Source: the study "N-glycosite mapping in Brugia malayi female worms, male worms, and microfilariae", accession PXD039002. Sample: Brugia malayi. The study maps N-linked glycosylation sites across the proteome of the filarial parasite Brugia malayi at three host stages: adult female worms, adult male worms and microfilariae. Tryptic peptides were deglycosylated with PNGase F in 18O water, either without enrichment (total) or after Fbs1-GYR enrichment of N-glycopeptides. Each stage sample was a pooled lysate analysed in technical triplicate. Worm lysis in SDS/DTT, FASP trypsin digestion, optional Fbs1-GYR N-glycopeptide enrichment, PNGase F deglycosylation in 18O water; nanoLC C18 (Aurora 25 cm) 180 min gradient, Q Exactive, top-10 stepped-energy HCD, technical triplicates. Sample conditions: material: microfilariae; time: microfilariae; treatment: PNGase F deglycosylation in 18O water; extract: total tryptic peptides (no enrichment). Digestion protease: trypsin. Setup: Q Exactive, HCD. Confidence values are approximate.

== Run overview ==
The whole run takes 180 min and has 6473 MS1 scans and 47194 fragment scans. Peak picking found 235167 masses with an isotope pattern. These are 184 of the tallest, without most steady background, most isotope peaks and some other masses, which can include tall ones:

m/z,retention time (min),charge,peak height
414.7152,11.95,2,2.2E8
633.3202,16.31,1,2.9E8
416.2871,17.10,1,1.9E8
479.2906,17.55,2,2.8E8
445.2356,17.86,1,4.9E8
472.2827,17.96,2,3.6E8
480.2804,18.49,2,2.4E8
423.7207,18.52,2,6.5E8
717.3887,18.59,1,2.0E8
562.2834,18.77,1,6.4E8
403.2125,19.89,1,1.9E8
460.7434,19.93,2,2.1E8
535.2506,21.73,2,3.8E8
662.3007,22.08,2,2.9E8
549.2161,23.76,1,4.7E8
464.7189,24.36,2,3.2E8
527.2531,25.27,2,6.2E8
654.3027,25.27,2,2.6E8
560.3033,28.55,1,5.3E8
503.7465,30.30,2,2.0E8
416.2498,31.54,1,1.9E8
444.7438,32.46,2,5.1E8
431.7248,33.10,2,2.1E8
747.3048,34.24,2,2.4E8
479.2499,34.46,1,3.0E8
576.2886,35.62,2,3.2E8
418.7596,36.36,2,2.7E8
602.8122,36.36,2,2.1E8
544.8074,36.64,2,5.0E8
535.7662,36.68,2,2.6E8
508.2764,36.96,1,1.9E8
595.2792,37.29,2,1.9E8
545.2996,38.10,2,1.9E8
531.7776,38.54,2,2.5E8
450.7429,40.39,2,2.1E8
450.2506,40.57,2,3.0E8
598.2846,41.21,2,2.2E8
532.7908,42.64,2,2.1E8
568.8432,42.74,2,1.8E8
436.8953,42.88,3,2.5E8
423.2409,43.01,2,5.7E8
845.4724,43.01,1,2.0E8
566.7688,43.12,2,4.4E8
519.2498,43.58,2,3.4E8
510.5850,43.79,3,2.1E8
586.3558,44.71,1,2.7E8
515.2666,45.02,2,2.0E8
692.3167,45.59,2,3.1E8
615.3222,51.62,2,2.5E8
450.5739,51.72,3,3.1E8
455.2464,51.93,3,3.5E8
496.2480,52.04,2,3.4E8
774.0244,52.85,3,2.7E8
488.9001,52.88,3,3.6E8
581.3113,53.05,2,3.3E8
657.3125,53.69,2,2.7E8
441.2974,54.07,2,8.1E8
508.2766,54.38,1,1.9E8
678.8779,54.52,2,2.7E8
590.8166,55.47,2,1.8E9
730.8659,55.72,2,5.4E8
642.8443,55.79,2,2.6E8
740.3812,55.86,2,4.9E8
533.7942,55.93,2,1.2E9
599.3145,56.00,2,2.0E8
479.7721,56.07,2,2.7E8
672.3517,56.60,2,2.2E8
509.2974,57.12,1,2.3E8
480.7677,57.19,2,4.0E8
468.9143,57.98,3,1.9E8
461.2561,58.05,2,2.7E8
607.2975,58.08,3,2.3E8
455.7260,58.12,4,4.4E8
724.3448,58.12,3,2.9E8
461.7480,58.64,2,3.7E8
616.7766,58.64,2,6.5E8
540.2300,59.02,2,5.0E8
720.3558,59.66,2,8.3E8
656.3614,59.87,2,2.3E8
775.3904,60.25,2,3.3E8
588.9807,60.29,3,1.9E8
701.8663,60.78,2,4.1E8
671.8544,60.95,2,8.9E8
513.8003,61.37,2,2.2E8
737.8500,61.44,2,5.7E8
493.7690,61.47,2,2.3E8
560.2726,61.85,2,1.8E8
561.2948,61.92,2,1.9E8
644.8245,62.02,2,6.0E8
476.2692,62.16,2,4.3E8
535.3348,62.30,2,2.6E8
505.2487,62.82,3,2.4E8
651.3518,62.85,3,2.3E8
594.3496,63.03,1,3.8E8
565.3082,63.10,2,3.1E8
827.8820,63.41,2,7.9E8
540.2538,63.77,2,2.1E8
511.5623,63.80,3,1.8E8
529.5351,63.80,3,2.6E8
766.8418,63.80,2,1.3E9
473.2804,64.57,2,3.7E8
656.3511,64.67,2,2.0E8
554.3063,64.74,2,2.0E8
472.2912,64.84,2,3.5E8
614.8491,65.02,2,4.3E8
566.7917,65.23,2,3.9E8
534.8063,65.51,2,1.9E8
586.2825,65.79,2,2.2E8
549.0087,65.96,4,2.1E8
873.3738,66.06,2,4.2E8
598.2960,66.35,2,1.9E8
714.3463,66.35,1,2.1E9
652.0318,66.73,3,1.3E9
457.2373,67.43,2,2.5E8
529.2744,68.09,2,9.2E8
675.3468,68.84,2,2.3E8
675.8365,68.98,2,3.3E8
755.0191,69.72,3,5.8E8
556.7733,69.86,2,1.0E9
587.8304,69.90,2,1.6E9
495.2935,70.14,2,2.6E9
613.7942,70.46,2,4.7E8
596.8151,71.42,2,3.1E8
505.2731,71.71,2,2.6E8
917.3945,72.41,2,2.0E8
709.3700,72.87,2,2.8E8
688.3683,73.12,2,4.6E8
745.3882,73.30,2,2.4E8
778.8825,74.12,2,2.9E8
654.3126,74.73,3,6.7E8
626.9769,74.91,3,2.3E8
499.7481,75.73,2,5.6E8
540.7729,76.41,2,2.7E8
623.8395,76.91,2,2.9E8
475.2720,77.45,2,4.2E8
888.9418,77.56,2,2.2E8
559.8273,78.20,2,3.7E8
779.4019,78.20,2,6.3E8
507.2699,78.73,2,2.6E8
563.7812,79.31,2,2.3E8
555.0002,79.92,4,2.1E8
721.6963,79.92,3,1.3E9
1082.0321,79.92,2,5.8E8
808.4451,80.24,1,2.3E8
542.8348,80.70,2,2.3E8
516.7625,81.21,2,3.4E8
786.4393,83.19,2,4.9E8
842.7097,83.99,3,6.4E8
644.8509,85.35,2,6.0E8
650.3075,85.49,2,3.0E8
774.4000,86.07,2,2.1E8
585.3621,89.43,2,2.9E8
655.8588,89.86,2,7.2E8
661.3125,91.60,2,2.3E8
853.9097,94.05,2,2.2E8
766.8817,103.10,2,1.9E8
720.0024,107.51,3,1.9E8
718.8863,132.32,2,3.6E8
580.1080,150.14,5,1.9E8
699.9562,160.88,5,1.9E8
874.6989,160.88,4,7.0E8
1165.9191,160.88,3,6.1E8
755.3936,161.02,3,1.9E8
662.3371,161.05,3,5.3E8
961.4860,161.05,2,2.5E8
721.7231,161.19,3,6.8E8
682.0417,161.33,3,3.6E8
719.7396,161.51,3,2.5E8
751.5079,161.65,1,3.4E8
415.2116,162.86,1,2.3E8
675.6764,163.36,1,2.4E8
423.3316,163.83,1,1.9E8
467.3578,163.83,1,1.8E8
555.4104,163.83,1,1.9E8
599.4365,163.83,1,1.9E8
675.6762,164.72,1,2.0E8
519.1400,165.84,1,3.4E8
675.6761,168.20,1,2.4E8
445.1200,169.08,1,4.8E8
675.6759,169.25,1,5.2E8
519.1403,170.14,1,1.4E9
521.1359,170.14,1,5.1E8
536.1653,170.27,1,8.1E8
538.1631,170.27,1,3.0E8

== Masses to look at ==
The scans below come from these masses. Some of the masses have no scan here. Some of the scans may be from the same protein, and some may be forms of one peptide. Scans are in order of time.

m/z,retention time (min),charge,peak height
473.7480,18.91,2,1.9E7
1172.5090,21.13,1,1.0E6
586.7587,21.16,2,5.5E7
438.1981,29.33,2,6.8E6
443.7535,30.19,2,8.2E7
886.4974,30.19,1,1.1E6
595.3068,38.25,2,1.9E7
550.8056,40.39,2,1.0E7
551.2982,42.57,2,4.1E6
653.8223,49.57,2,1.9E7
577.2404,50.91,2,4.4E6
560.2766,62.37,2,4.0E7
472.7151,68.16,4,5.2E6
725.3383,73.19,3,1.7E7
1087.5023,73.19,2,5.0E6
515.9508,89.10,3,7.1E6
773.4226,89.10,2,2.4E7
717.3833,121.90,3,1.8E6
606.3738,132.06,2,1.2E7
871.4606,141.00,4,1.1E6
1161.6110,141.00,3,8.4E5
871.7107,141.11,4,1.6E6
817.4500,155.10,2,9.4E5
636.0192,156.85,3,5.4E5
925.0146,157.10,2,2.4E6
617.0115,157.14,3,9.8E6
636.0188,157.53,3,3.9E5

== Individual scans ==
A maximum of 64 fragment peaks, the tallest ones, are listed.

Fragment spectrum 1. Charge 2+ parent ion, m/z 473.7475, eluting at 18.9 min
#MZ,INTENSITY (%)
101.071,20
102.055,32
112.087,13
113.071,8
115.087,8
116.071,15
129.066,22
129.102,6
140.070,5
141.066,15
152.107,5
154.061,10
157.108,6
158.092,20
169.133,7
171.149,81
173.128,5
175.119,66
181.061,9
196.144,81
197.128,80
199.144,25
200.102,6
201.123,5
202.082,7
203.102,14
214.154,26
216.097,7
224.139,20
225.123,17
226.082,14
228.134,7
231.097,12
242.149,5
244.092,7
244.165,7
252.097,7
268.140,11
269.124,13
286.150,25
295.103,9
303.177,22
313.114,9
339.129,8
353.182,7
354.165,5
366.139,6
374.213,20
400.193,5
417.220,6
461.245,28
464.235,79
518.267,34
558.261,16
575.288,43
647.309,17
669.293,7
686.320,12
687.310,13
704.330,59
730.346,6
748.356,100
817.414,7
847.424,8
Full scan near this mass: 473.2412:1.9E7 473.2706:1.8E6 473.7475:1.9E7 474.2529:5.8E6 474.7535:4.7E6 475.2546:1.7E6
Fragment ions:
748.356,y6+
171.149,a2+
175.119,y1+
518.267,y4+
102.055,immonium E
286.150,y2-NH3+
199.144,b2+
303.177,y2+
101.071,immonium Q
158.092,y1-NH3+
647.309,y5+
112.087,immonium R-NH3
847.424,y7+
417.220,y3+
730.346,y6-H2O+
157.108,y1-H2O+
400.193,y3-NH3+
Interpretation: VVTETNQR
P(correct): 90%
Other candidates: none in contention

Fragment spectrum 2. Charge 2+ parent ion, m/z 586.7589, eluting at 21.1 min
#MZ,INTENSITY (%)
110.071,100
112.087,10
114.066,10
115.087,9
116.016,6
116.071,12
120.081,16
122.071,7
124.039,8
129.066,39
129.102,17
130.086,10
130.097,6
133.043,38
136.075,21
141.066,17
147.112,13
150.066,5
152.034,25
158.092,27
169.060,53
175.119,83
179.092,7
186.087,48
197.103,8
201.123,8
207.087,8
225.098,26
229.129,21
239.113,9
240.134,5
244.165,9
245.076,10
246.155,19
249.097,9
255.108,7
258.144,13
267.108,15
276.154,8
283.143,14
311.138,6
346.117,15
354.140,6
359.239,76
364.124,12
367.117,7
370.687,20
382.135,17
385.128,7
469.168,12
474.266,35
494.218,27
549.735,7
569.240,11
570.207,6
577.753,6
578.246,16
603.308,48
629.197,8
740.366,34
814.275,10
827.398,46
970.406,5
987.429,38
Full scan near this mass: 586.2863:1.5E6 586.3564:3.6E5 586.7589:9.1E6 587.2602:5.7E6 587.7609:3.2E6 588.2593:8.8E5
Fragment ions:
110.071,immonium H
175.119,y1+
359.239,y3+
169.060,b2-NH3+
186.087,b2+
603.308,y5+
827.398,y7+
987.429,y8+
133.043,immonium C(cam)
474.266,y4+
740.366,y6+
494.218,y8++
158.092,a2+
225.098,internal SH
229.129,y2-NH3+
370.687,y6++
246.155,y2+
382.135,internal HED
578.246,prec-NH3++
267.108,internal HE
346.117,b3+
364.124,internal HED-H2O
469.168,internal SHED
112.087,immonium R-NH3
814.275,b7+
245.076,internal ED
249.097,internal HE-H2O
239.113,internal HE-CO
207.087,internal SH-H2O
197.103,internal SH-CO
367.117,internal C[Carbamidomethyl]SH-H2O
549.735,y9-NH3++
385.128,internal C[Carbamidomethyl]SH
354.140,internal SHE
577.753,prec-H2O++
570.207,b5+
970.406,y8-NH3+
Interpretation: GQC[Carbamidomethyl]SHEDIAR
P(correct): 99%
Other candidates: none in contention

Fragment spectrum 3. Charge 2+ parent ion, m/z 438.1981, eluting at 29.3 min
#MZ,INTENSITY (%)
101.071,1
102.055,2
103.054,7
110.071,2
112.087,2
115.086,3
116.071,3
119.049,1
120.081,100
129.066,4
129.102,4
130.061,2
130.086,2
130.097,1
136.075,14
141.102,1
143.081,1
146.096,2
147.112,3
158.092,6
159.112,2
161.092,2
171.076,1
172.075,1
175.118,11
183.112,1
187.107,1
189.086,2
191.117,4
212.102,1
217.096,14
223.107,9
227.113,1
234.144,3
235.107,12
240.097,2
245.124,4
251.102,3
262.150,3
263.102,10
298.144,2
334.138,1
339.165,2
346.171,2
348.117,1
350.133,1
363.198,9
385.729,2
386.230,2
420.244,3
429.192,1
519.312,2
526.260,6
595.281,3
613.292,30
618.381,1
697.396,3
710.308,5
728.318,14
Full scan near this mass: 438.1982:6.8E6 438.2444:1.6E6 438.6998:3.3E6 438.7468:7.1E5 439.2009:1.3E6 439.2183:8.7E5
Fragment ions:
120.081,immonium F
613.292,y5+
728.318,y6+
136.075,immonium Y
235.107,a2+
175.118,y1+
263.102,b2+
363.198,y3+
223.107,internal SY-CO
158.092,y1-NH3+
526.260,y4+
710.308,y6-H2O+
245.124,y2-NH3+
251.102,internal SY
262.150,y2+
595.281,y5-H2O+
112.087,immonium R-NH3
346.171,y3-NH3+
161.092,internal TS-CO
189.086,internal TS
298.144,y5-H2O++
350.133,b3+
429.192,prec-H2O++
171.076,internal TS-H2O
Interpretation: FDSYTSR
P(correct): 99%
Other candidates: none in contention

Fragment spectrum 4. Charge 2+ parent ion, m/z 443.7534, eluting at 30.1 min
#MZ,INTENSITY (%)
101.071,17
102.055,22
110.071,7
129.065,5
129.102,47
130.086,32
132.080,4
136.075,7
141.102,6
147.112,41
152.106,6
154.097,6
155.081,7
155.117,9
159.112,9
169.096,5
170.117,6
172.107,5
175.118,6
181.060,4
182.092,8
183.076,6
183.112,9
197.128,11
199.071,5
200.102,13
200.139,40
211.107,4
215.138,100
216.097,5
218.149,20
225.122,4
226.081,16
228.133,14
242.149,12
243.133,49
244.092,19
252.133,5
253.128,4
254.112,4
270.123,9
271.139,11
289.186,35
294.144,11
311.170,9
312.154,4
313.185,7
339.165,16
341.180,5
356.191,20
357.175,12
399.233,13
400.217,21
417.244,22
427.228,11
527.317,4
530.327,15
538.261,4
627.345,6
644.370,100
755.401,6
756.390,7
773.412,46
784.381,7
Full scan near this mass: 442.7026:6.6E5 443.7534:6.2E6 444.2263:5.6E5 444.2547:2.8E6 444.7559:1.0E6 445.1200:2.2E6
Fragment ions:
644.370,y6+
215.138,a2+
243.133,b2+
129.102,y1-H2O+
773.412,y7+
147.112,y1+
200.139,y2-H2O+
289.186,y3+
130.086,y1-NH3+
417.244,y4+
102.055,immonium E
400.217,y4-NH3+
356.191,internal NIQ
218.149,y2+
244.092,internal EN
101.071,immonium Q
339.165,b3-H2O+
226.081,internal EN-H2O
530.327,y5+
228.133,internal NI
200.102,internal QA
399.233,y4-H2O+
357.175,b3+
242.149,internal IQ
427.228,internal NIQA
271.139,internal QAA
313.185,internal IQA
756.390,y7-NH3+
755.401,y7-H2O+
627.345,y6-NH3+
172.107,internal QA-CO
216.097,internal EN-CO
225.122,b2-H2O+
Interpretation: LENIQAAK
P(correct): 99%
Other candidates: none in contention

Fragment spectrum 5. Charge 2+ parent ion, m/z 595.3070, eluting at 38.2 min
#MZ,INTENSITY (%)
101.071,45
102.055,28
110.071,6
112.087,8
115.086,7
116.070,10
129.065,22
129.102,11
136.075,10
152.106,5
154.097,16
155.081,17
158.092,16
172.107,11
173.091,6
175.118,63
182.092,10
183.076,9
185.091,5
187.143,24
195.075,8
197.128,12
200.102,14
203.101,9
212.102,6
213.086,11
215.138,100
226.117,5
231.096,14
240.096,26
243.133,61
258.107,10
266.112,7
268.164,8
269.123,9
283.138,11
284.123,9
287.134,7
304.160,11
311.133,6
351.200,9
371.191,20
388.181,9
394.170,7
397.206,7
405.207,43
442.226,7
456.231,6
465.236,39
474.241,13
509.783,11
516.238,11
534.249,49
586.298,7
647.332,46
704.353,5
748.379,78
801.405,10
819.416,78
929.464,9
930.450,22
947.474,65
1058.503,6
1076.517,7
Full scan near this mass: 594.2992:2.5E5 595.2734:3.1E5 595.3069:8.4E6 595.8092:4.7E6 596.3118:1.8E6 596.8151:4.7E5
Fragment ions:
215.138,a2+
748.379,y6+
819.416,y7+
947.474,y8+
175.118,y1+
243.133,b2+
534.249,y4+
647.332,y5+
101.071,immonium Q
405.207,y3+
465.236,y8-H2O++
102.055,immonium E
240.096,internal EQ-H2O
930.450,y8-NH3+
371.191,b3+
155.081,internal AT-H2O
158.092,y1-NH3+
200.102,internal QA
231.096,internal ET
474.241,y8++
516.238,y4-H2O+
304.160,y2+
172.107,internal QA-CO
213.086,internal ET-H2O
801.405,y7-H2O+
258.107,internal EQ
929.464,y8-H2O+
203.101,internal ET-CO
388.181,y3-NH3+
112.087,immonium R-NH3
442.226,b4+
1076.517,y9+
586.298,prec-H2O++
287.134,y2-NH3+
173.091,internal AT
1058.503,y9-H2O+
Interpretation: LEQATLETER
P(correct): 99%
Other candidates: none in contention

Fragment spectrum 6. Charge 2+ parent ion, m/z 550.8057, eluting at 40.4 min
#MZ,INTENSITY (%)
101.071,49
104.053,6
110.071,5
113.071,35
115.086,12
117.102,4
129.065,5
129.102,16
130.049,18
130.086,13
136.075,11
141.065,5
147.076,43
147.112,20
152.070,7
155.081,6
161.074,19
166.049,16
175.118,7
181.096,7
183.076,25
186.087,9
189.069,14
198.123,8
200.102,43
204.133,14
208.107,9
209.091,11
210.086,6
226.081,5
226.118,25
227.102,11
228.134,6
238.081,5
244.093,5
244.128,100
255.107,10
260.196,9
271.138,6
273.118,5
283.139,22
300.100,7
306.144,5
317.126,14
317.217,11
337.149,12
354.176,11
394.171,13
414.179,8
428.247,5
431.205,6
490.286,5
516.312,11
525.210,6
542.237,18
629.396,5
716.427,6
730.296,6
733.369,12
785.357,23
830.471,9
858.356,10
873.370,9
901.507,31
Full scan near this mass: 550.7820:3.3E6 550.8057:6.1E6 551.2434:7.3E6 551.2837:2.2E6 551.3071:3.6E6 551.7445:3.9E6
Fragment ions:
101.071,immonium Q
200.102,b2+
901.507,y9+
183.076,b2-NH3+
147.112,y1+
129.102,y1-H2O+
204.133,y2+
130.086,y1-NH3+
317.217,y3+
516.312,y5+
255.107,internal ANS-H2O
830.471,y8+
271.138,b3+
716.427,y7+
629.396,y6+
273.118,internal ANS
428.247,y4-NH3+
Interpretation: AQANSLAQLGK
P(correct): 99%
Other candidates: none in contention

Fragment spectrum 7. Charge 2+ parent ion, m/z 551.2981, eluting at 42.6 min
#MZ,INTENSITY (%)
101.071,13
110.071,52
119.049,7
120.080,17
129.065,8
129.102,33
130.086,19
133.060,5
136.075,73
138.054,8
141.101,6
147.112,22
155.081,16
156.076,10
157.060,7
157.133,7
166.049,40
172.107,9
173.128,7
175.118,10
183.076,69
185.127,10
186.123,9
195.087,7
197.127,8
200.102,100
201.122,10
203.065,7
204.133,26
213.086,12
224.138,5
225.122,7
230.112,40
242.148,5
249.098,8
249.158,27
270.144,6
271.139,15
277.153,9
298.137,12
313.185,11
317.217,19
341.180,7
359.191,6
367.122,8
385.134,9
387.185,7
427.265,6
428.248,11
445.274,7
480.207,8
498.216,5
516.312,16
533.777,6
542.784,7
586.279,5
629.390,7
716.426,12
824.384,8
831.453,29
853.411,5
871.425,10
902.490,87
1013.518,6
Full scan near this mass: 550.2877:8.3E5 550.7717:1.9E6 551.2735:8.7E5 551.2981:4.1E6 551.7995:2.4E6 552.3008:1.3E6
Compared with scan 6, this peptide measures about 0.98 Da heavier. Shared peaks include that scan's b2+, b3+, y1+, y2+, y3+, y5+, y6+ and y7+. Shifted by that mass: that scan's y8+ to 831.453, y9+ to 902.490.
Fragment ions:
200.102,b2+
902.490,y9+
183.076,b2-NH3+
129.102,y1-H2O+
831.453,y8+
204.133,y2+
147.112,y1+
130.086,y1-NH3+
317.217,y3+
516.312,y5+
271.139,b3+
101.071,immonium Q
716.426,y7+
428.248,y4-NH3+
313.185,internal LAQ
185.127,internal LA
201.122,internal SL
186.123,y2-H2O+
172.107,a2+
173.128,internal SL-CO
629.390,y6+
387.185,internal AN[Deamidated]SL
157.133,internal LA-CO
445.274,y4+
542.784,prec-NH3++
203.065,internal N[Deamidated]S
427.265,y4-H2O+
1013.518,y10-NH3+
242.148,internal QL
586.279,b6+
Interpretation: AQAN[Deamidated]SLAQLGK
P(correct): 99%
Other candidates: none in contention

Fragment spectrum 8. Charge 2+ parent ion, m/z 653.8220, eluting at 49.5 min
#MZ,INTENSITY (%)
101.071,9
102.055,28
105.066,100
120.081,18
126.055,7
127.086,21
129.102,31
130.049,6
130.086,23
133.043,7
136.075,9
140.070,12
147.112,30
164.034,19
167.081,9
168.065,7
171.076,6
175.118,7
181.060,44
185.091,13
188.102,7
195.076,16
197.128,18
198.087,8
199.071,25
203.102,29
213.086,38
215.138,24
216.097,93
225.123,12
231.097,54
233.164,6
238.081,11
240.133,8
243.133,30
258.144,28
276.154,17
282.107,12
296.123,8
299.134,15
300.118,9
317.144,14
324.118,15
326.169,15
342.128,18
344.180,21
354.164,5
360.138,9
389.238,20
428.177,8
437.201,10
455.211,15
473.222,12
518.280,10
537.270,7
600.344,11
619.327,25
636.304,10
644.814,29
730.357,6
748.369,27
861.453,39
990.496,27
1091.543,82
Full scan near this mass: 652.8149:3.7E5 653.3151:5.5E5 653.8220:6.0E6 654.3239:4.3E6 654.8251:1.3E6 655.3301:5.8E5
Fragment ions:
216.097,b2+
1091.543,y9+
231.097,internal TE
861.453,y7+
213.086,internal TE-H2O
129.102,y1-H2O+
243.133,internal EL
147.112,y1+
644.814,prec-H2O++
203.102,internal TE-CO
258.144,y2-H2O+
102.055,immonium E
990.496,y8+
748.369,y6+
619.327,y5+
199.071,b2-NH3+
215.138,internal EL-CO
130.086,y1-NH3+
344.180,internal TEL
389.238,y3+
342.128,internal ETE-H2O
276.154,y2+
326.169,internal TEL-H2O
299.134,b3-H2O+
317.144,b3+
473.222,internal TELE
225.123,internal EL-H2O
518.280,y4+
101.071,immonium Q
300.118,b3-NH3+
360.138,internal ETE
198.087,b2-H2O+
428.177,b4-H2O+
188.102,a2+
537.270,y9-H2O++
730.357,y6-H2O+
Interpretation: SQTELETELEK
P(correct): 99%
Other candidates: none in contention

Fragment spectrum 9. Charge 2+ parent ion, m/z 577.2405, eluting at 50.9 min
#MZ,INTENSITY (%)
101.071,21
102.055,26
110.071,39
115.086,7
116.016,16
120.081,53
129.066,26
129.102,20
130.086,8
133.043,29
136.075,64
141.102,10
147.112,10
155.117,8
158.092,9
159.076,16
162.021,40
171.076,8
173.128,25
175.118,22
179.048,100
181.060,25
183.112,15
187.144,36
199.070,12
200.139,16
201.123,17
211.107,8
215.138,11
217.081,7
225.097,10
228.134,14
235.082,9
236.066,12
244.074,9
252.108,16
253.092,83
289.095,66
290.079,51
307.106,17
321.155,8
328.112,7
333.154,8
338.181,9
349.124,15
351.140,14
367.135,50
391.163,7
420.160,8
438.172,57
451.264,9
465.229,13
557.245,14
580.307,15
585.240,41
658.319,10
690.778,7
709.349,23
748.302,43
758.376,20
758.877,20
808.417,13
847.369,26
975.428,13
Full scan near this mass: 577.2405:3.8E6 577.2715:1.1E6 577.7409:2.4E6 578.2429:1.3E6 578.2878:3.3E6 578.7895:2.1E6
Fragment ions:
179.048,y1+
253.092,b2+
289.095,y2-H2O+
136.075,immonium Y
438.172,b4+
120.081,immonium F
290.079,y2-NH3+
367.135,b3+
748.302,b6+
585.240,b5+
110.071,immonium H
133.043,immonium C(cam)
847.369,b7+
101.071,immonium Q
307.106,y2+
252.108,internal HN
200.139,internal VQ-CO
349.124,b3-H2O+
557.245,a5+
228.134,internal VQ
975.428,b8+
225.097,a2+
235.082,b2-H2O+
333.154,internal NAF
420.160,b4-H2O+
Interpretation: DHNAFYVQC[Carbamidomethyl]
P(correct): 99%
Other candidates: none in contention

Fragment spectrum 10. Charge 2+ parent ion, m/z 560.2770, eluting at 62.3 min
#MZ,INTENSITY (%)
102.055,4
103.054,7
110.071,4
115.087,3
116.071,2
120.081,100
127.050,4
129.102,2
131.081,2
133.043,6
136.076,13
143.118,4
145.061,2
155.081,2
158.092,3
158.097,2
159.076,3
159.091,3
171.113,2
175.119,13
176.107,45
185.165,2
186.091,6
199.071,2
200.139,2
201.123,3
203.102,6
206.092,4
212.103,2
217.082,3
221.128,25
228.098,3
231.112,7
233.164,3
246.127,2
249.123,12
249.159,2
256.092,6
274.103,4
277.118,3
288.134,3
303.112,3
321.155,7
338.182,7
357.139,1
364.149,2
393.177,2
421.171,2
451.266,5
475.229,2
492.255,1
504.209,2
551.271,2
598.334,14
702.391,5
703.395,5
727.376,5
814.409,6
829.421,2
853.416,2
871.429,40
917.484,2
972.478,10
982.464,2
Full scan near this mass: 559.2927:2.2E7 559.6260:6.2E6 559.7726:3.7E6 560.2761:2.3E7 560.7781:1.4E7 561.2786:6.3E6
Fragment ions:
120.081,immonium F
871.429,y7+
221.128,a2+
598.334,y4+
175.119,y1+
136.076,immonium Y
249.123,b2+
972.478,y8+
338.182,y2+
231.112,b2-H2O+
321.155,y2-NH3+
814.409,y6+
256.092,internal GSE-H2O
727.376,y5+
451.266,y3+
102.055,immonium E
127.050,internal GS-H2O
274.103,internal GSE
217.082,internal SE
288.134,b3-H2O+
158.092,y1-NH3+
159.076,internal TG
277.118,internal EF
421.171,internal GSEF
145.061,internal GS
551.271,prec-H2O++
199.071,internal SE-H2O
853.416,y7-H2O+
364.149,internal SEF
393.177,b4+
131.081,internal TG-CO
504.209,b5-H2O+
Interpretation: FTGSEFIYR
P(correct): 99%
Other candidates: none in contention

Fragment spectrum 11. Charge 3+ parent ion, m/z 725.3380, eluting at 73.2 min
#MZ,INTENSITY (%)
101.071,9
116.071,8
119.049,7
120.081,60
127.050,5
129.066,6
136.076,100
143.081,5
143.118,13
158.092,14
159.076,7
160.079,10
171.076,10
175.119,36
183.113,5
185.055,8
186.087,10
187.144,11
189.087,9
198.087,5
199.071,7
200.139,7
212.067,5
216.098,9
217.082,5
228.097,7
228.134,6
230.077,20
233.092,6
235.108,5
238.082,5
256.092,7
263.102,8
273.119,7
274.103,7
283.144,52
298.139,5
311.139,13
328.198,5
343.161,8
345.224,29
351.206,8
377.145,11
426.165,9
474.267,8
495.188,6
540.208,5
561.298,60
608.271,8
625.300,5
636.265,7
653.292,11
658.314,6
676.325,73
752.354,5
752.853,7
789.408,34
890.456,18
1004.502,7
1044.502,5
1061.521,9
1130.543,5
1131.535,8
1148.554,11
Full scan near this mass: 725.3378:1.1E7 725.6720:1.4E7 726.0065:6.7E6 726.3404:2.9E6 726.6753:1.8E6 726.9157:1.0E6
Fragment ions:
136.076,immonium Y
676.325,y6+
561.298,y5+
120.081,immonium F
283.144,a2+
175.119,y1+
789.408,y7+
345.224,y3+
230.077,internal DN
890.456,y8+
158.092,y1-NH3+
311.139,b2+
653.292,b5+
1148.554,y11+
377.145,internal FDN
186.087,internal GQ
171.076,internal ST-H2O
426.165,b3+
189.087,internal ST
216.098,internal QS
1061.521,y10+
101.071,immonium Q
343.161,internal DNL
263.102,internal FD
474.267,y4+
1131.535,y11-NH3+
752.853,y15-NH3++
199.071,internal SE-H2O
636.265,b5-NH3+
274.103,internal SEG
159.076,internal TG
1004.502,y9+
273.119,internal GQS
200.139,internal NL-CO
256.092,internal SEG-H2O
658.314,y6-H2O+
228.134,internal NL
235.108,internal FD-CO
217.082,internal SE
540.208,b4+
328.198,y3-NH3+
1044.502,y10-NH3+
752.354,y15-H2O++
625.300,a5+
198.087,internal QS-H2O
1130.543,y11-H2O+
Interpretation: YFDNLSTGQSGNTLDSEGIR
P(correct): 99%
Other candidates: none in contention

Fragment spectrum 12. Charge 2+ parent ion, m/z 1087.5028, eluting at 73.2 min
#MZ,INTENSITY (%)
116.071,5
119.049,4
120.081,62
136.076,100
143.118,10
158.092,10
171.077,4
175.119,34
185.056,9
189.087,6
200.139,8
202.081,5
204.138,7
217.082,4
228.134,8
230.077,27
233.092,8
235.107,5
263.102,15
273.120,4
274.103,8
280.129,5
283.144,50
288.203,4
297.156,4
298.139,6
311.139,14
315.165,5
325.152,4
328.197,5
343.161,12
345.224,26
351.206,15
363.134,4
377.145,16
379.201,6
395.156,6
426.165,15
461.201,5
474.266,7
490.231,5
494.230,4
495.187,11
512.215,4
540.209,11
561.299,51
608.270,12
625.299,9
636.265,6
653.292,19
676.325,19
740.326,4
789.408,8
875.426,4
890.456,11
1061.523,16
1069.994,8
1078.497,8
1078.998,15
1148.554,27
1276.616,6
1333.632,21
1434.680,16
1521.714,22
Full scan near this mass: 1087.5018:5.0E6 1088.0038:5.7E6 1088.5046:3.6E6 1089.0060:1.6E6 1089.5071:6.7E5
Same neutral mass as scan 11, in a different charge state and at about the same time. Shared peaks include that scan's y3+, y4+, y5+, y6+, y7+, y8+, y10+ and y11+.
Fragment ions:
136.076,immonium Y
120.081,immonium F
561.299,y5+
283.144,a2+
175.119,y1+
1148.554,y11+
230.077,internal DN
345.224,y3+
1521.714,y15+
1333.632,y13+
676.325,y6+
653.292,b5+
1061.523,y10+
377.145,internal FDN
1434.680,y14+
426.165,b3+
263.102,internal FD
1078.998,prec-NH3++
311.139,b2+
343.161,internal DNL
540.209,b4+
890.456,y8+
158.092,y1-NH3+
625.299,a5+
1078.497,prec-H2O++
789.408,y7+
228.134,internal NL
200.139,internal NL-CO
274.103,internal SEG
474.266,y4+
189.087,internal ST
636.265,b5-NH3+
1276.616,y12+
328.197,y3-NH3+
490.231,internal FDNL
202.081,internal DN-CO
235.107,internal FD-CO
315.165,internal NLS
512.215,a4+
171.077,internal ST-H2O
288.203,y2+
740.326,b6+
217.082,internal SE
297.156,internal NLS-H2O
273.120,internal GQS
Interpretation: YFDNLSTGQSGNTLDSEGIR
P(correct): 99%
Other candidates: none in contention

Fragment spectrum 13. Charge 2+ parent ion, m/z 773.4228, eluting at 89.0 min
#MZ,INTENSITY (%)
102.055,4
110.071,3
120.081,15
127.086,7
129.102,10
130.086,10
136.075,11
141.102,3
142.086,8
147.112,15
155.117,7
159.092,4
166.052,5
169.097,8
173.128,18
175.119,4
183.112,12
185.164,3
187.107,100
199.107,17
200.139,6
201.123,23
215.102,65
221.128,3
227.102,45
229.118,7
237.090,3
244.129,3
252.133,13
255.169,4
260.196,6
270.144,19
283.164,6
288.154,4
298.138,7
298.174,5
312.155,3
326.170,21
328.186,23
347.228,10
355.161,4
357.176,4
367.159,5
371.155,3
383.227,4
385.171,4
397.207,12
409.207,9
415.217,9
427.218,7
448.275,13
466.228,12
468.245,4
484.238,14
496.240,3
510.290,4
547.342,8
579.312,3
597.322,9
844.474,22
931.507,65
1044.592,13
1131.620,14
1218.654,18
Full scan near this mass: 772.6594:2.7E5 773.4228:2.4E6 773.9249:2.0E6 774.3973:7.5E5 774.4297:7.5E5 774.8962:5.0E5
Fragment ions:
187.107,a2+
215.102,b2+
931.507,y9+
227.102,internal PE
328.186,b3+
201.123,internal LS
844.474,y8+
326.170,internal PEV
270.144,internal LSS-H2O
173.128,internal LS-CO
1218.654,y12+
199.107,internal PE-CO
147.112,y1+
484.238,b5-H2O+
1131.620,y11+
448.275,y4+
1044.592,y10+
397.207,b4-H2O+
183.112,internal LS-H2O
130.086,y1-NH3+
347.228,y3+
129.102,y1-H2O+
597.322,b6-H2O+
415.217,b4+
169.097,internal AP
547.342,y5+
229.118,internal EV
298.138,internal APE
427.218,internal PEVT
260.196,y2+
102.055,immonium E
385.171,internal SAPE
288.154,internal LSS
141.102,internal AP-CO
Interpretation: DVLSSISAPEVTSLK
P(correct): 99%
Other candidates: none in contention

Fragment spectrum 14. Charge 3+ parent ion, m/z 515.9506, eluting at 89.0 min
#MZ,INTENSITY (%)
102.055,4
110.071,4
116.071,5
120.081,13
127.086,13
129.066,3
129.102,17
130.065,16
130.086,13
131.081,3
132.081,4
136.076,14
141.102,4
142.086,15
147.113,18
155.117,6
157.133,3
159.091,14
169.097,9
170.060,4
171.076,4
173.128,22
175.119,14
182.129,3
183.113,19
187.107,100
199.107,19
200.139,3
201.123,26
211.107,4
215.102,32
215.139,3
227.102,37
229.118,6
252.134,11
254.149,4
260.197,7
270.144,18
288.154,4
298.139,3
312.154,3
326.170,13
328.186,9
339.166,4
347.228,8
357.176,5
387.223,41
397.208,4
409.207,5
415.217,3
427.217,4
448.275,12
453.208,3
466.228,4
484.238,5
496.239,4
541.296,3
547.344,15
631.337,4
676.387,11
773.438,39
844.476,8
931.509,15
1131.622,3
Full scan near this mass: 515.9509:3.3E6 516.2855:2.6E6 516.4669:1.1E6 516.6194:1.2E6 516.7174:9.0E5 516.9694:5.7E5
Same neutral mass as scan 13, in a different charge state and at about the same time. The peaks in common include that scan's y1+, y2+, y3+, y4+, y5+, y8+, y9+ and y11+.
Fragment ions:
187.107,a2+
387.223,y7++
773.438,y7+
227.102,internal PE
215.102,b2+
201.123,internal LS
173.128,internal LS-CO
183.113,internal LS-H2O
199.107,internal PE-CO
270.144,internal LSS-H2O
147.113,y1+
129.102,y1-H2O+
931.509,y9+
547.344,y5+
326.170,internal PEV
130.086,y1-NH3+
448.275,y4+
676.387,y6+
328.186,b3+
169.097,internal AP
844.476,y8+
347.228,y3+
260.197,y2+
229.118,internal EV
484.238,b5-H2O+
102.055,immonium E
397.208,b4-H2O+
211.107,internal EV-H2O
288.154,internal LSS
141.102,internal AP-CO
427.217,internal PEVT
1131.622,y11+
415.217,b4+
298.139,internal APE
Interpretation: DVLSSISAPEVTSLK
P(correct): 99%
Other candidates: none in contention

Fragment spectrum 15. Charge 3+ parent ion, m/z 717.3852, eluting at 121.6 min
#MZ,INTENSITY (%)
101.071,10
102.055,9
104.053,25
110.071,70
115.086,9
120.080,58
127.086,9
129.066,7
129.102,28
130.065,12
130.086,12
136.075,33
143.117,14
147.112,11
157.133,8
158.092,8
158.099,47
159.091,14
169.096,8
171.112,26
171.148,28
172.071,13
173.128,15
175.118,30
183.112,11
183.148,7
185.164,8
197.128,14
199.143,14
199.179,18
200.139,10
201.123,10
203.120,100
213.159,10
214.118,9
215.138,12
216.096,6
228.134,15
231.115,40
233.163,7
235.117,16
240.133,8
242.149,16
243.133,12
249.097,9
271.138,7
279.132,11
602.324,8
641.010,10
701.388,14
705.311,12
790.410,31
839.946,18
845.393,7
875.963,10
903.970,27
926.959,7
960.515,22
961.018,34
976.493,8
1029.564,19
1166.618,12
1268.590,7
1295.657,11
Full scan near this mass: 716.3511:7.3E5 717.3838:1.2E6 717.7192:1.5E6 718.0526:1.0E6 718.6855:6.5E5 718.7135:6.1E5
Fragment ions:
203.120,a2+
110.071,immonium H
231.115,b2+
961.018,y18++ iso1
790.410,y14++
175.118,y1+
903.970,y17++
104.053,immonium M
960.515,y18++
1029.564,y9+
839.946,y15++
242.149,internal LGA
228.134,internal GAV
701.388,y6+
1166.618,y10+
1295.657,y11+
101.071,immonium Q
102.055,immonium E
602.324,y5+
158.092,y1-NH3+
271.138,internal VGN
Interpretation: MVLGAVGNIEHSQIVNLAER
P(correct): 99%
Other candidates: none in contention

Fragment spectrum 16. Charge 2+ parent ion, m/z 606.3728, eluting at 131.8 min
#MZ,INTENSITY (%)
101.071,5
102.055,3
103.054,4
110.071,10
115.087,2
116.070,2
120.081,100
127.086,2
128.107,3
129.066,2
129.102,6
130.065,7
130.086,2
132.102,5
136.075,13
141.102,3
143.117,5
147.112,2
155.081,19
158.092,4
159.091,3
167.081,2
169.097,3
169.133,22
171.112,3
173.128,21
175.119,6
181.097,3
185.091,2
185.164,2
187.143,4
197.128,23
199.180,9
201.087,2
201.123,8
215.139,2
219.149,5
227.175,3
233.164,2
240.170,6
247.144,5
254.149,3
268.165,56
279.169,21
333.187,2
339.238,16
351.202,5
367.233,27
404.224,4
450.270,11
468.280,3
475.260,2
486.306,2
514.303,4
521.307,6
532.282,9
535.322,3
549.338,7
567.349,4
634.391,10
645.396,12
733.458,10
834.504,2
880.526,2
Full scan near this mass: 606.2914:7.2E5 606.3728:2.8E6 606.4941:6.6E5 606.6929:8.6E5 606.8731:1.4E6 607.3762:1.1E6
Fragment ions:
120.081,immonium F
268.165,internal PVA
367.233,internal VPVA
173.128,a2+
279.169,y2+
645.396,y6+
450.270,b5-H2O+
201.123,b2+
549.338,b6-H2O+
521.307,internal PVAVPG
132.102,y1+
567.349,b6+
514.303,internal PGIVF
254.149,internal VPG
468.280,b5+
834.504,b9+
Interpretation: TVPVAVPGIVFL
P(correct): 99%
Other candidates: none in contention

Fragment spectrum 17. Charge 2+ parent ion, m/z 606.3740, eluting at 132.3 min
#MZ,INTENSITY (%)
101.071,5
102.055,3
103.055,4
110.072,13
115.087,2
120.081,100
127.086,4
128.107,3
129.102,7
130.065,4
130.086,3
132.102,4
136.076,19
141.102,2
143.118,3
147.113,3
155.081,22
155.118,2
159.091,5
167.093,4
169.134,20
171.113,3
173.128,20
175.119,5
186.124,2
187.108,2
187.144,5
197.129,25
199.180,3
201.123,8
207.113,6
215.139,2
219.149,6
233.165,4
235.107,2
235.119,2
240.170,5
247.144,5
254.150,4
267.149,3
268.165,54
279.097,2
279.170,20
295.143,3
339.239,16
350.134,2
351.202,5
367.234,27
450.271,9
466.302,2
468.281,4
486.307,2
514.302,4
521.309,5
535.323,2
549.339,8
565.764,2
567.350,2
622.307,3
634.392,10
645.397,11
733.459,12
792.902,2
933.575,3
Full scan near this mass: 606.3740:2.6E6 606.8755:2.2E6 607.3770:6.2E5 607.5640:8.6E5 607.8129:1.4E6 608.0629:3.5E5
Same precursor as scan 16. Shared peaks include scan 16's b2+, b5+, b6+, y1+, y2+ and y6+.
Fragment ions:
120.081,immonium F
268.165,internal PVA
367.234,internal VPVA
279.170,y2+
173.128,a2+
645.397,y6+
450.271,b5-H2O+
549.339,b6-H2O+
201.123,b2+
521.309,internal PVAVPG
132.102,y1+
514.302,internal PGIVF
254.150,internal VPG
468.281,b5+
933.575,b10+
567.350,b6+
Interpretation: TVPVAVPGIVFL
P(correct): 70%
Other candidates: none in contention

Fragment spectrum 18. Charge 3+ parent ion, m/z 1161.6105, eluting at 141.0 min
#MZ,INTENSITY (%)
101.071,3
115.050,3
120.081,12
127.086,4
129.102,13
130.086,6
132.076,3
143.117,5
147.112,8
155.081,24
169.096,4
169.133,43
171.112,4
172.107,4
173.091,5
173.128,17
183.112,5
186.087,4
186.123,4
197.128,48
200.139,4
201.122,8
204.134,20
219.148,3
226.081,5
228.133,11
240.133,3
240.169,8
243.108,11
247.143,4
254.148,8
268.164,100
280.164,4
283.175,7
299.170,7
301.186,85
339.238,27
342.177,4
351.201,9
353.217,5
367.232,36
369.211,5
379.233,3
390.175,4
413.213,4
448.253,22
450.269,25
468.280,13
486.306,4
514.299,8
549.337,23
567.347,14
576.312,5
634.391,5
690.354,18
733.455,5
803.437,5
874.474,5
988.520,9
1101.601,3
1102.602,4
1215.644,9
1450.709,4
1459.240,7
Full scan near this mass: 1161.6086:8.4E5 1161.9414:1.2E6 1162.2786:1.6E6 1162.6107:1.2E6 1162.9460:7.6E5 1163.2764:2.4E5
Against scan 16, this peptide measures about 2271.08 Da heavier. Recurring here: that scan's b2+, b5+ and b6+.
Fragment ions:
268.164,internal PVA
301.186,y3+
197.128,internal VP
169.133,internal VP-CO
367.232,internal VPVA
450.269,b5-H2O+
155.081,internal PG
549.337,b6-H2O+
448.253,y4+
204.134,y2+
690.354,y6+
173.128,a2+
567.347,b6+
468.280,b5+
129.102,y1-H2O+
120.081,immonium F
243.108,internal NQ
228.133,internal LN
988.520,y9+
1215.644,y11+
147.112,y1+
514.299,internal PGIVF
201.122,b2+
254.148,internal VPG
299.170,internal LNA
283.175,y3-H2O+
130.086,y1-NH3+
173.091,internal AT
803.437,y7+
874.474,y8+
576.312,y5+
143.117,internal VA-CO
183.112,b2-H2O+
186.087,internal GQ
200.139,internal LN-CO
280.164,b3-H2O+
413.213,internal NLNA
127.086,internal PG-CO
186.123,y2-H2O+
171.112,internal VA
342.177,internal NLN
1102.602,y10+ iso1
247.143,internal VF
390.175,internal NQF
101.071,immonium Q
379.233,b4-H2O+
1101.601,y10+
219.148,internal VF-CO
115.050,internal GG
Interpretation: TVPVAVPGIVFLSGGQSEEDATLNLNAINQFPGK
P(correct): 90%
Other candidates: none in contention

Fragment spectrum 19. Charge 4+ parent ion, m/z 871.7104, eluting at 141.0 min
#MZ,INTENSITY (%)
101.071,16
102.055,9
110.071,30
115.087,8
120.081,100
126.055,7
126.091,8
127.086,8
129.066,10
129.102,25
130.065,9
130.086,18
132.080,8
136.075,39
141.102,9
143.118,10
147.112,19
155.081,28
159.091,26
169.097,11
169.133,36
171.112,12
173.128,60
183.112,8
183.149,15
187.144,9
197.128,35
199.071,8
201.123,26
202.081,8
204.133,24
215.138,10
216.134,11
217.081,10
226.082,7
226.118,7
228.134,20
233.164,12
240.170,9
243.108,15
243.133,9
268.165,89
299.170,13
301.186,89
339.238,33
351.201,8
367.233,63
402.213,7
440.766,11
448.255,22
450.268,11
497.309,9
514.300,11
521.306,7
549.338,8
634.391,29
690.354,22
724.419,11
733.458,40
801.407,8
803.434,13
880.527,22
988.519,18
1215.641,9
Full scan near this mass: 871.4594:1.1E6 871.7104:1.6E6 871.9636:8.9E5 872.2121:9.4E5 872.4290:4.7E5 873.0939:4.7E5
Fragment ions:
120.081,immonium F
268.165,internal PVA
301.186,y3+
367.233,internal VPVA
173.128,a2+
201.123,b2+
129.102,y1-H2O+
204.133,y2+
448.255,y4+
690.354,y6+
147.112,y1+
130.086,y1-NH3+
988.519,y9+
101.071,immonium Q
243.108,internal GGQ
803.434,y7+
299.170,internal LNA
514.300,internal PGIVF
450.268,b5-H2O+
102.055,immonium E
1215.641,y11+
202.081,internal SGG
549.338,b6-H2O+
183.112,b2-H2O+
521.306,internal PVAVPG
Interpretation: TVPVAVPGIVFLSGGQSEEDATLNLNAINQFPGK at M+1
P(correct): 90%
Other candidates: none in contention

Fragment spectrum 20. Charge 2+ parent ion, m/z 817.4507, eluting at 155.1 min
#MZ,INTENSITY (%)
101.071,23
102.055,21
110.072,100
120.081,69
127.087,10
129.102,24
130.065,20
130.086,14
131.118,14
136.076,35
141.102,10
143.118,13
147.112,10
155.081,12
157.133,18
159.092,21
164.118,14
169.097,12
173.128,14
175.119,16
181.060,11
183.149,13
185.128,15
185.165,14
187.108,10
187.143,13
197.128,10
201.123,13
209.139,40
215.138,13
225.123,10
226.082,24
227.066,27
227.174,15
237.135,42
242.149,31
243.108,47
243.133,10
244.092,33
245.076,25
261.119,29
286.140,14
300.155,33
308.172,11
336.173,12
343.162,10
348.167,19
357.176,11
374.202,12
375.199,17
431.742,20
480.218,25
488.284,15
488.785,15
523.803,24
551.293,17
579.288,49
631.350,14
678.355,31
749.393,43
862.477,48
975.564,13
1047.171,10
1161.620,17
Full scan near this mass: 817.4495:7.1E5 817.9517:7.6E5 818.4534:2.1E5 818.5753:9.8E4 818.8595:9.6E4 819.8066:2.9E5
Fragment ions:
110.072,immonium H
579.288,b5+
862.477,b8+
243.108,y2-H2O+
749.393,b7+
237.135,b2+
209.139,a2+
300.155,internal LAD
244.092,y2-NH3+
678.355,b6+
242.149,internal LQ
261.119,y2+
480.218,b4+
523.803,b10++
101.071,immonium Q
102.055,immonium E
431.742,b8++
348.167,b3-H2O+
157.133,internal AL-CO
1161.620,b11+
375.199,b7++
551.293,a5+
488.785,b9++ iso1
488.284,b9++
185.128,internal AL
227.174,internal LL
286.140,internal ADV
975.564,b9+
374.202,y3+
357.176,y3-NH3+
343.162,internal VEN
Interpretation: HVENVVALLADVLQN
P(correct): 99%
Other candidates: none in contention

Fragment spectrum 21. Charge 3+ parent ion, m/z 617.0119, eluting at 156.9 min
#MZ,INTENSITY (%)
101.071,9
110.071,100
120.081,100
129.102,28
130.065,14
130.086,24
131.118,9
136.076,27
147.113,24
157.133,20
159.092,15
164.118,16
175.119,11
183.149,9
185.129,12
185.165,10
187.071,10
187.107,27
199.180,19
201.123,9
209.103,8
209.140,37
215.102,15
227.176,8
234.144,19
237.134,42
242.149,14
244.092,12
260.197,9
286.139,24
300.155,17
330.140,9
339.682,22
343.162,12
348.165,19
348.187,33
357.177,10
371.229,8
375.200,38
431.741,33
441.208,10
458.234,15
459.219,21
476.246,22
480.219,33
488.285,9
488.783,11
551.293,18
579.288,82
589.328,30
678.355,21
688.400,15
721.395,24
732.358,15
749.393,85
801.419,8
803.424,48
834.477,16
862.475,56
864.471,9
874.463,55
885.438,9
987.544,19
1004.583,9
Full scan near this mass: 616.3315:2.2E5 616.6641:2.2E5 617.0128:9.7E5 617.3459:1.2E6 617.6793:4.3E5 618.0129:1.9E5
Compared with scan 20, this peptide measures about 215.13 Da heavier. The peaks in common include that scan's b4+, b5+, b6+, b7+, b7++, b8+, b8++ and b9++. Moved by the same mass: that scan's y2+ to 476.246 (y4+ here), y3+ to 589.328 (y5+ here).
Fragment ions:
110.071,immonium H
749.393,b7+
579.288,b5+
862.475,b8+
874.463,y8+
803.424,y7+
237.134,b2+
375.200,b7++
209.140,a2+
431.741,b8++
348.187,y3+
480.219,b4+
589.328,y5+
129.102,y1-H2O+
187.107,internal DV-CO
147.113,y1+
130.086,y1-NH3+
286.139,internal ADV
721.395,a7+
339.682,b6++
476.246,y4+
678.355,b6+
459.219,y4-NH3+
157.133,internal AL-CO
348.165,b3-H2O+
199.180,internal LL-CO
234.144,y2+
987.544,y9+
551.293,a5+
300.155,internal LAD
834.477,a8+
215.102,internal DV
458.234,y4-H2O+
688.400,y6+
242.149,internal LQ
244.092,internal EN
343.162,internal VEN
185.129,internal AL
187.071,internal AD
330.140,internal QNS
488.285,b9++
101.071,immonium Q
227.176,internal LL
Interpretation: HVENVVALLADVLQNSK
P(correct): 99%
Other candidates: none in contention

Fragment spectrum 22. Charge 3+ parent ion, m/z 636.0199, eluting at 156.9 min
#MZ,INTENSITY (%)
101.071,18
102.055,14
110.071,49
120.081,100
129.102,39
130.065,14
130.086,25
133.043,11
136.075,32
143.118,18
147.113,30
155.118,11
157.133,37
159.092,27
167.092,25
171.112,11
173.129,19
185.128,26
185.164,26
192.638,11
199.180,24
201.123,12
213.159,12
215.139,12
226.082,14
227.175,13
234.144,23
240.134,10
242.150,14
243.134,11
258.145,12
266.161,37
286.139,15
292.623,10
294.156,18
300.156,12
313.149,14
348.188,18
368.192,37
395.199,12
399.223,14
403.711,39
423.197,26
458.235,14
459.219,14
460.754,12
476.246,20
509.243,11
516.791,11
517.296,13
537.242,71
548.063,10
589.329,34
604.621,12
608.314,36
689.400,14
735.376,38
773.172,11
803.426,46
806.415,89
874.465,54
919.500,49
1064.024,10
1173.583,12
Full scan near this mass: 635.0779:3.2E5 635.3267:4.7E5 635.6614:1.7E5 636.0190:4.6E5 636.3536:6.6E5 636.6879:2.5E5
Fragment ions:
806.415,b7+
537.242,b4+
874.465,y8+
919.500,b8+
110.071,immonium H
803.426,y7+
129.102,y1-H2O+
403.711,b7++
735.376,b6+
368.192,b6++
157.133,internal AL-CO
266.161,a2+
589.329,y5+
147.113,y1+
185.128,internal AL
423.197,b3+
185.164,internal VL-CO
130.086,y1-NH3+
167.092,a1+
199.180,internal LL-CO
234.144,y2+
476.246,y4+
143.118,internal VA-CO
101.071,immonium Q
348.188,y3+
294.156,b2+
286.139,internal ADV
459.219,y4-NH3+
458.235,y4-H2O+
102.055,immonium E
399.223,internal LADV
242.150,internal LQ
227.175,internal LL
517.296,b9++ iso1
213.159,internal VL
300.156,internal LAD
395.199,a3+
516.791,b9++
171.112,internal VA
509.243,a4+
Interpretation: H[Carbamidomethyl]VENVVALLADVLQNSK
P(correct): 50%
Other candidates: [Carbamidomethyl]-HVENVVALLADVLQNSK (25%)

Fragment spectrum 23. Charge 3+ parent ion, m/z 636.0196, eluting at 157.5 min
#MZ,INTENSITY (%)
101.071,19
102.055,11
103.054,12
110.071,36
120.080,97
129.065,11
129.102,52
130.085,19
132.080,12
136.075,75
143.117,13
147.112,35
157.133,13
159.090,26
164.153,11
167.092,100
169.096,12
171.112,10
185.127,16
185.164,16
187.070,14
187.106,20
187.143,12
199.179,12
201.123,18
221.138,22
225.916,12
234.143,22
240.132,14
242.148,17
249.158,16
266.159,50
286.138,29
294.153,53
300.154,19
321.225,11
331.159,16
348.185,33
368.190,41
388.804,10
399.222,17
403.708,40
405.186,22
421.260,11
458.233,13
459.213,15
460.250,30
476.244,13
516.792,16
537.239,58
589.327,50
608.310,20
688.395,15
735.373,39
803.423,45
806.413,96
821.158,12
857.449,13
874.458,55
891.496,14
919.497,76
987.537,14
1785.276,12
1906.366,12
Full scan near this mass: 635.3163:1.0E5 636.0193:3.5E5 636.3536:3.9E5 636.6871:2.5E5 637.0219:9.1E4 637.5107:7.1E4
Compared with scan 21, the neutral mass is about 57.02 Da heavier. The peaks in common include scan 21's y2+, y3+, y4+, y5+, y6+, y7+, y8+ and y9+. Moved by the same mass, divided by the ion's charge: that scan's b2+ to 294.153, b4+ to 537.239, b6+ to 735.373, b6++ to 368.190, b7+ to 806.413.
Fragment ions:
167.092,a1+
806.413,b7+
919.497,b8+
537.239,b4+
874.458,y8+
294.153,b2+
129.102,y1-H2O+
266.159,a2+
589.327,y5+
803.423,y7+
368.190,b6++
403.708,b7++
735.373,b6+
110.071,immonium H
147.112,y1+
348.185,y3+
460.250,b8++
286.138,internal ADV
405.186,b3-H2O+
234.143,y2+
130.085,y1-NH3+
101.071,immonium Q
300.154,internal LAD
242.148,internal LQ
399.222,internal LADV
185.127,internal AL
331.159,y3-NH3+
516.792,b9++
459.213,y4-NH3+
688.395,y6+
187.070,internal AD
987.537,y9+
891.496,a8+
458.233,y4-H2O+
157.133,internal AL-CO
476.244,y4+
143.117,internal VA-CO
102.055,immonium E
171.112,internal VA
Interpretation: H[Carbamidomethyl]VENVVALLADVLQNSK
P(correct): 65%
Other candidates: [Carbamidomethyl]-HVENVVALLADVLQNSK (10%)

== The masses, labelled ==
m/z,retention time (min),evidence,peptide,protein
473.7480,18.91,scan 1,VVTETNQR,bma-ucr-1
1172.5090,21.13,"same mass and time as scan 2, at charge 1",GQC[Carbamidomethyl]SHEDIAR,bma-aldo-1
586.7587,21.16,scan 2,GQC[Carbamidomethyl]SHEDIAR,bma-aldo-1
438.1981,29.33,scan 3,FDSYTSR,bma-ucr-1
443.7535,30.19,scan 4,LENIQAAK,bma-aldo-1
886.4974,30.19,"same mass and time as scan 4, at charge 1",LENIQAAK,bma-aldo-1
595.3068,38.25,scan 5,LEQATLETER,bma-ucr-1
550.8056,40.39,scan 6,AQANSLAQLGK,bma-aldo-1
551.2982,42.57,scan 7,AQAN[Deamidated]SLAQLGK,bma-aldo-1
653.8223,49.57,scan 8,SQTELETELEK,bma-ucr-1
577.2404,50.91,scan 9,DHNAFYVQC[Carbamidomethyl],bma-ucr-1
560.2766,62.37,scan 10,FTGSEFIYR,bma-ucr-1
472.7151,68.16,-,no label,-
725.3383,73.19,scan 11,YFDNLSTGQSGNTLDSEGIR,bma-ucr-1
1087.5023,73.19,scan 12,YFDNLSTGQSGNTLDSEGIR,bma-ucr-1
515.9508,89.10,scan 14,DVLSSISAPEVTSLK,bma-ucr-1
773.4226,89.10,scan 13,DVLSSISAPEVTSLK,bma-ucr-1
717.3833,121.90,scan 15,MVLGAVGNIEHSQIVNLAER,bma-ucr-1
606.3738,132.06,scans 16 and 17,TVPVAVPGIVFL,bma-aldo-1
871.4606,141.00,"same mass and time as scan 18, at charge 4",TVPVAVPGIVFLSGGQSEEDATLNLNAINQFPGK,bma-aldo-1
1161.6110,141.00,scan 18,TVPVAVPGIVFLSGGQSEEDATLNLNAINQFPGK,bma-aldo-1
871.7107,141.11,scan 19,TVPVAVPGIVFLSGGQSEEDATLNLNAINQFPGK at M+1,bma-aldo-1
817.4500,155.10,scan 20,HVENVVALLADVLQN,bma-ucr-1
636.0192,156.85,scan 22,H[Carbamidomethyl]VENVVALLADVLQNSK (only a guess),"bma-ucr-1, if the peptide is right"
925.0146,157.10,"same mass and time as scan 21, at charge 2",HVENVVALLADVLQNSK,bma-ucr-1
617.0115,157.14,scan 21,HVENVVALLADVLQNSK,bma-ucr-1
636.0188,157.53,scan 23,H[Carbamidomethyl]VENVVALLADVLQNSK (uncertain),"bma-ucr-1, if the peptide is right"

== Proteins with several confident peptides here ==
- Scans 1, 3, 5, 8, 9, 10, 11, 12, 13, 14, 15, 20 and 21: 11 peptides of BMA-UCR-1 (bma-ucr-1, A0A0K0JET7). These scans cover residues 34-48, 53-60, 99-109, 114-129, 133-159 and 223-271 of its 476 residues. Scans 22 and 23 may belong here too.
- Scans 2, 4, 6, 7, 16, 18 and 19: 5 peptides of Fructose-bisphosphate aldolase (bma-aldo-1, A0A0H5S7G0). These scans cover residues 242-251, 260-293, 318-325 and 332-342 of its 363 residues. Scan 17 may belong here too.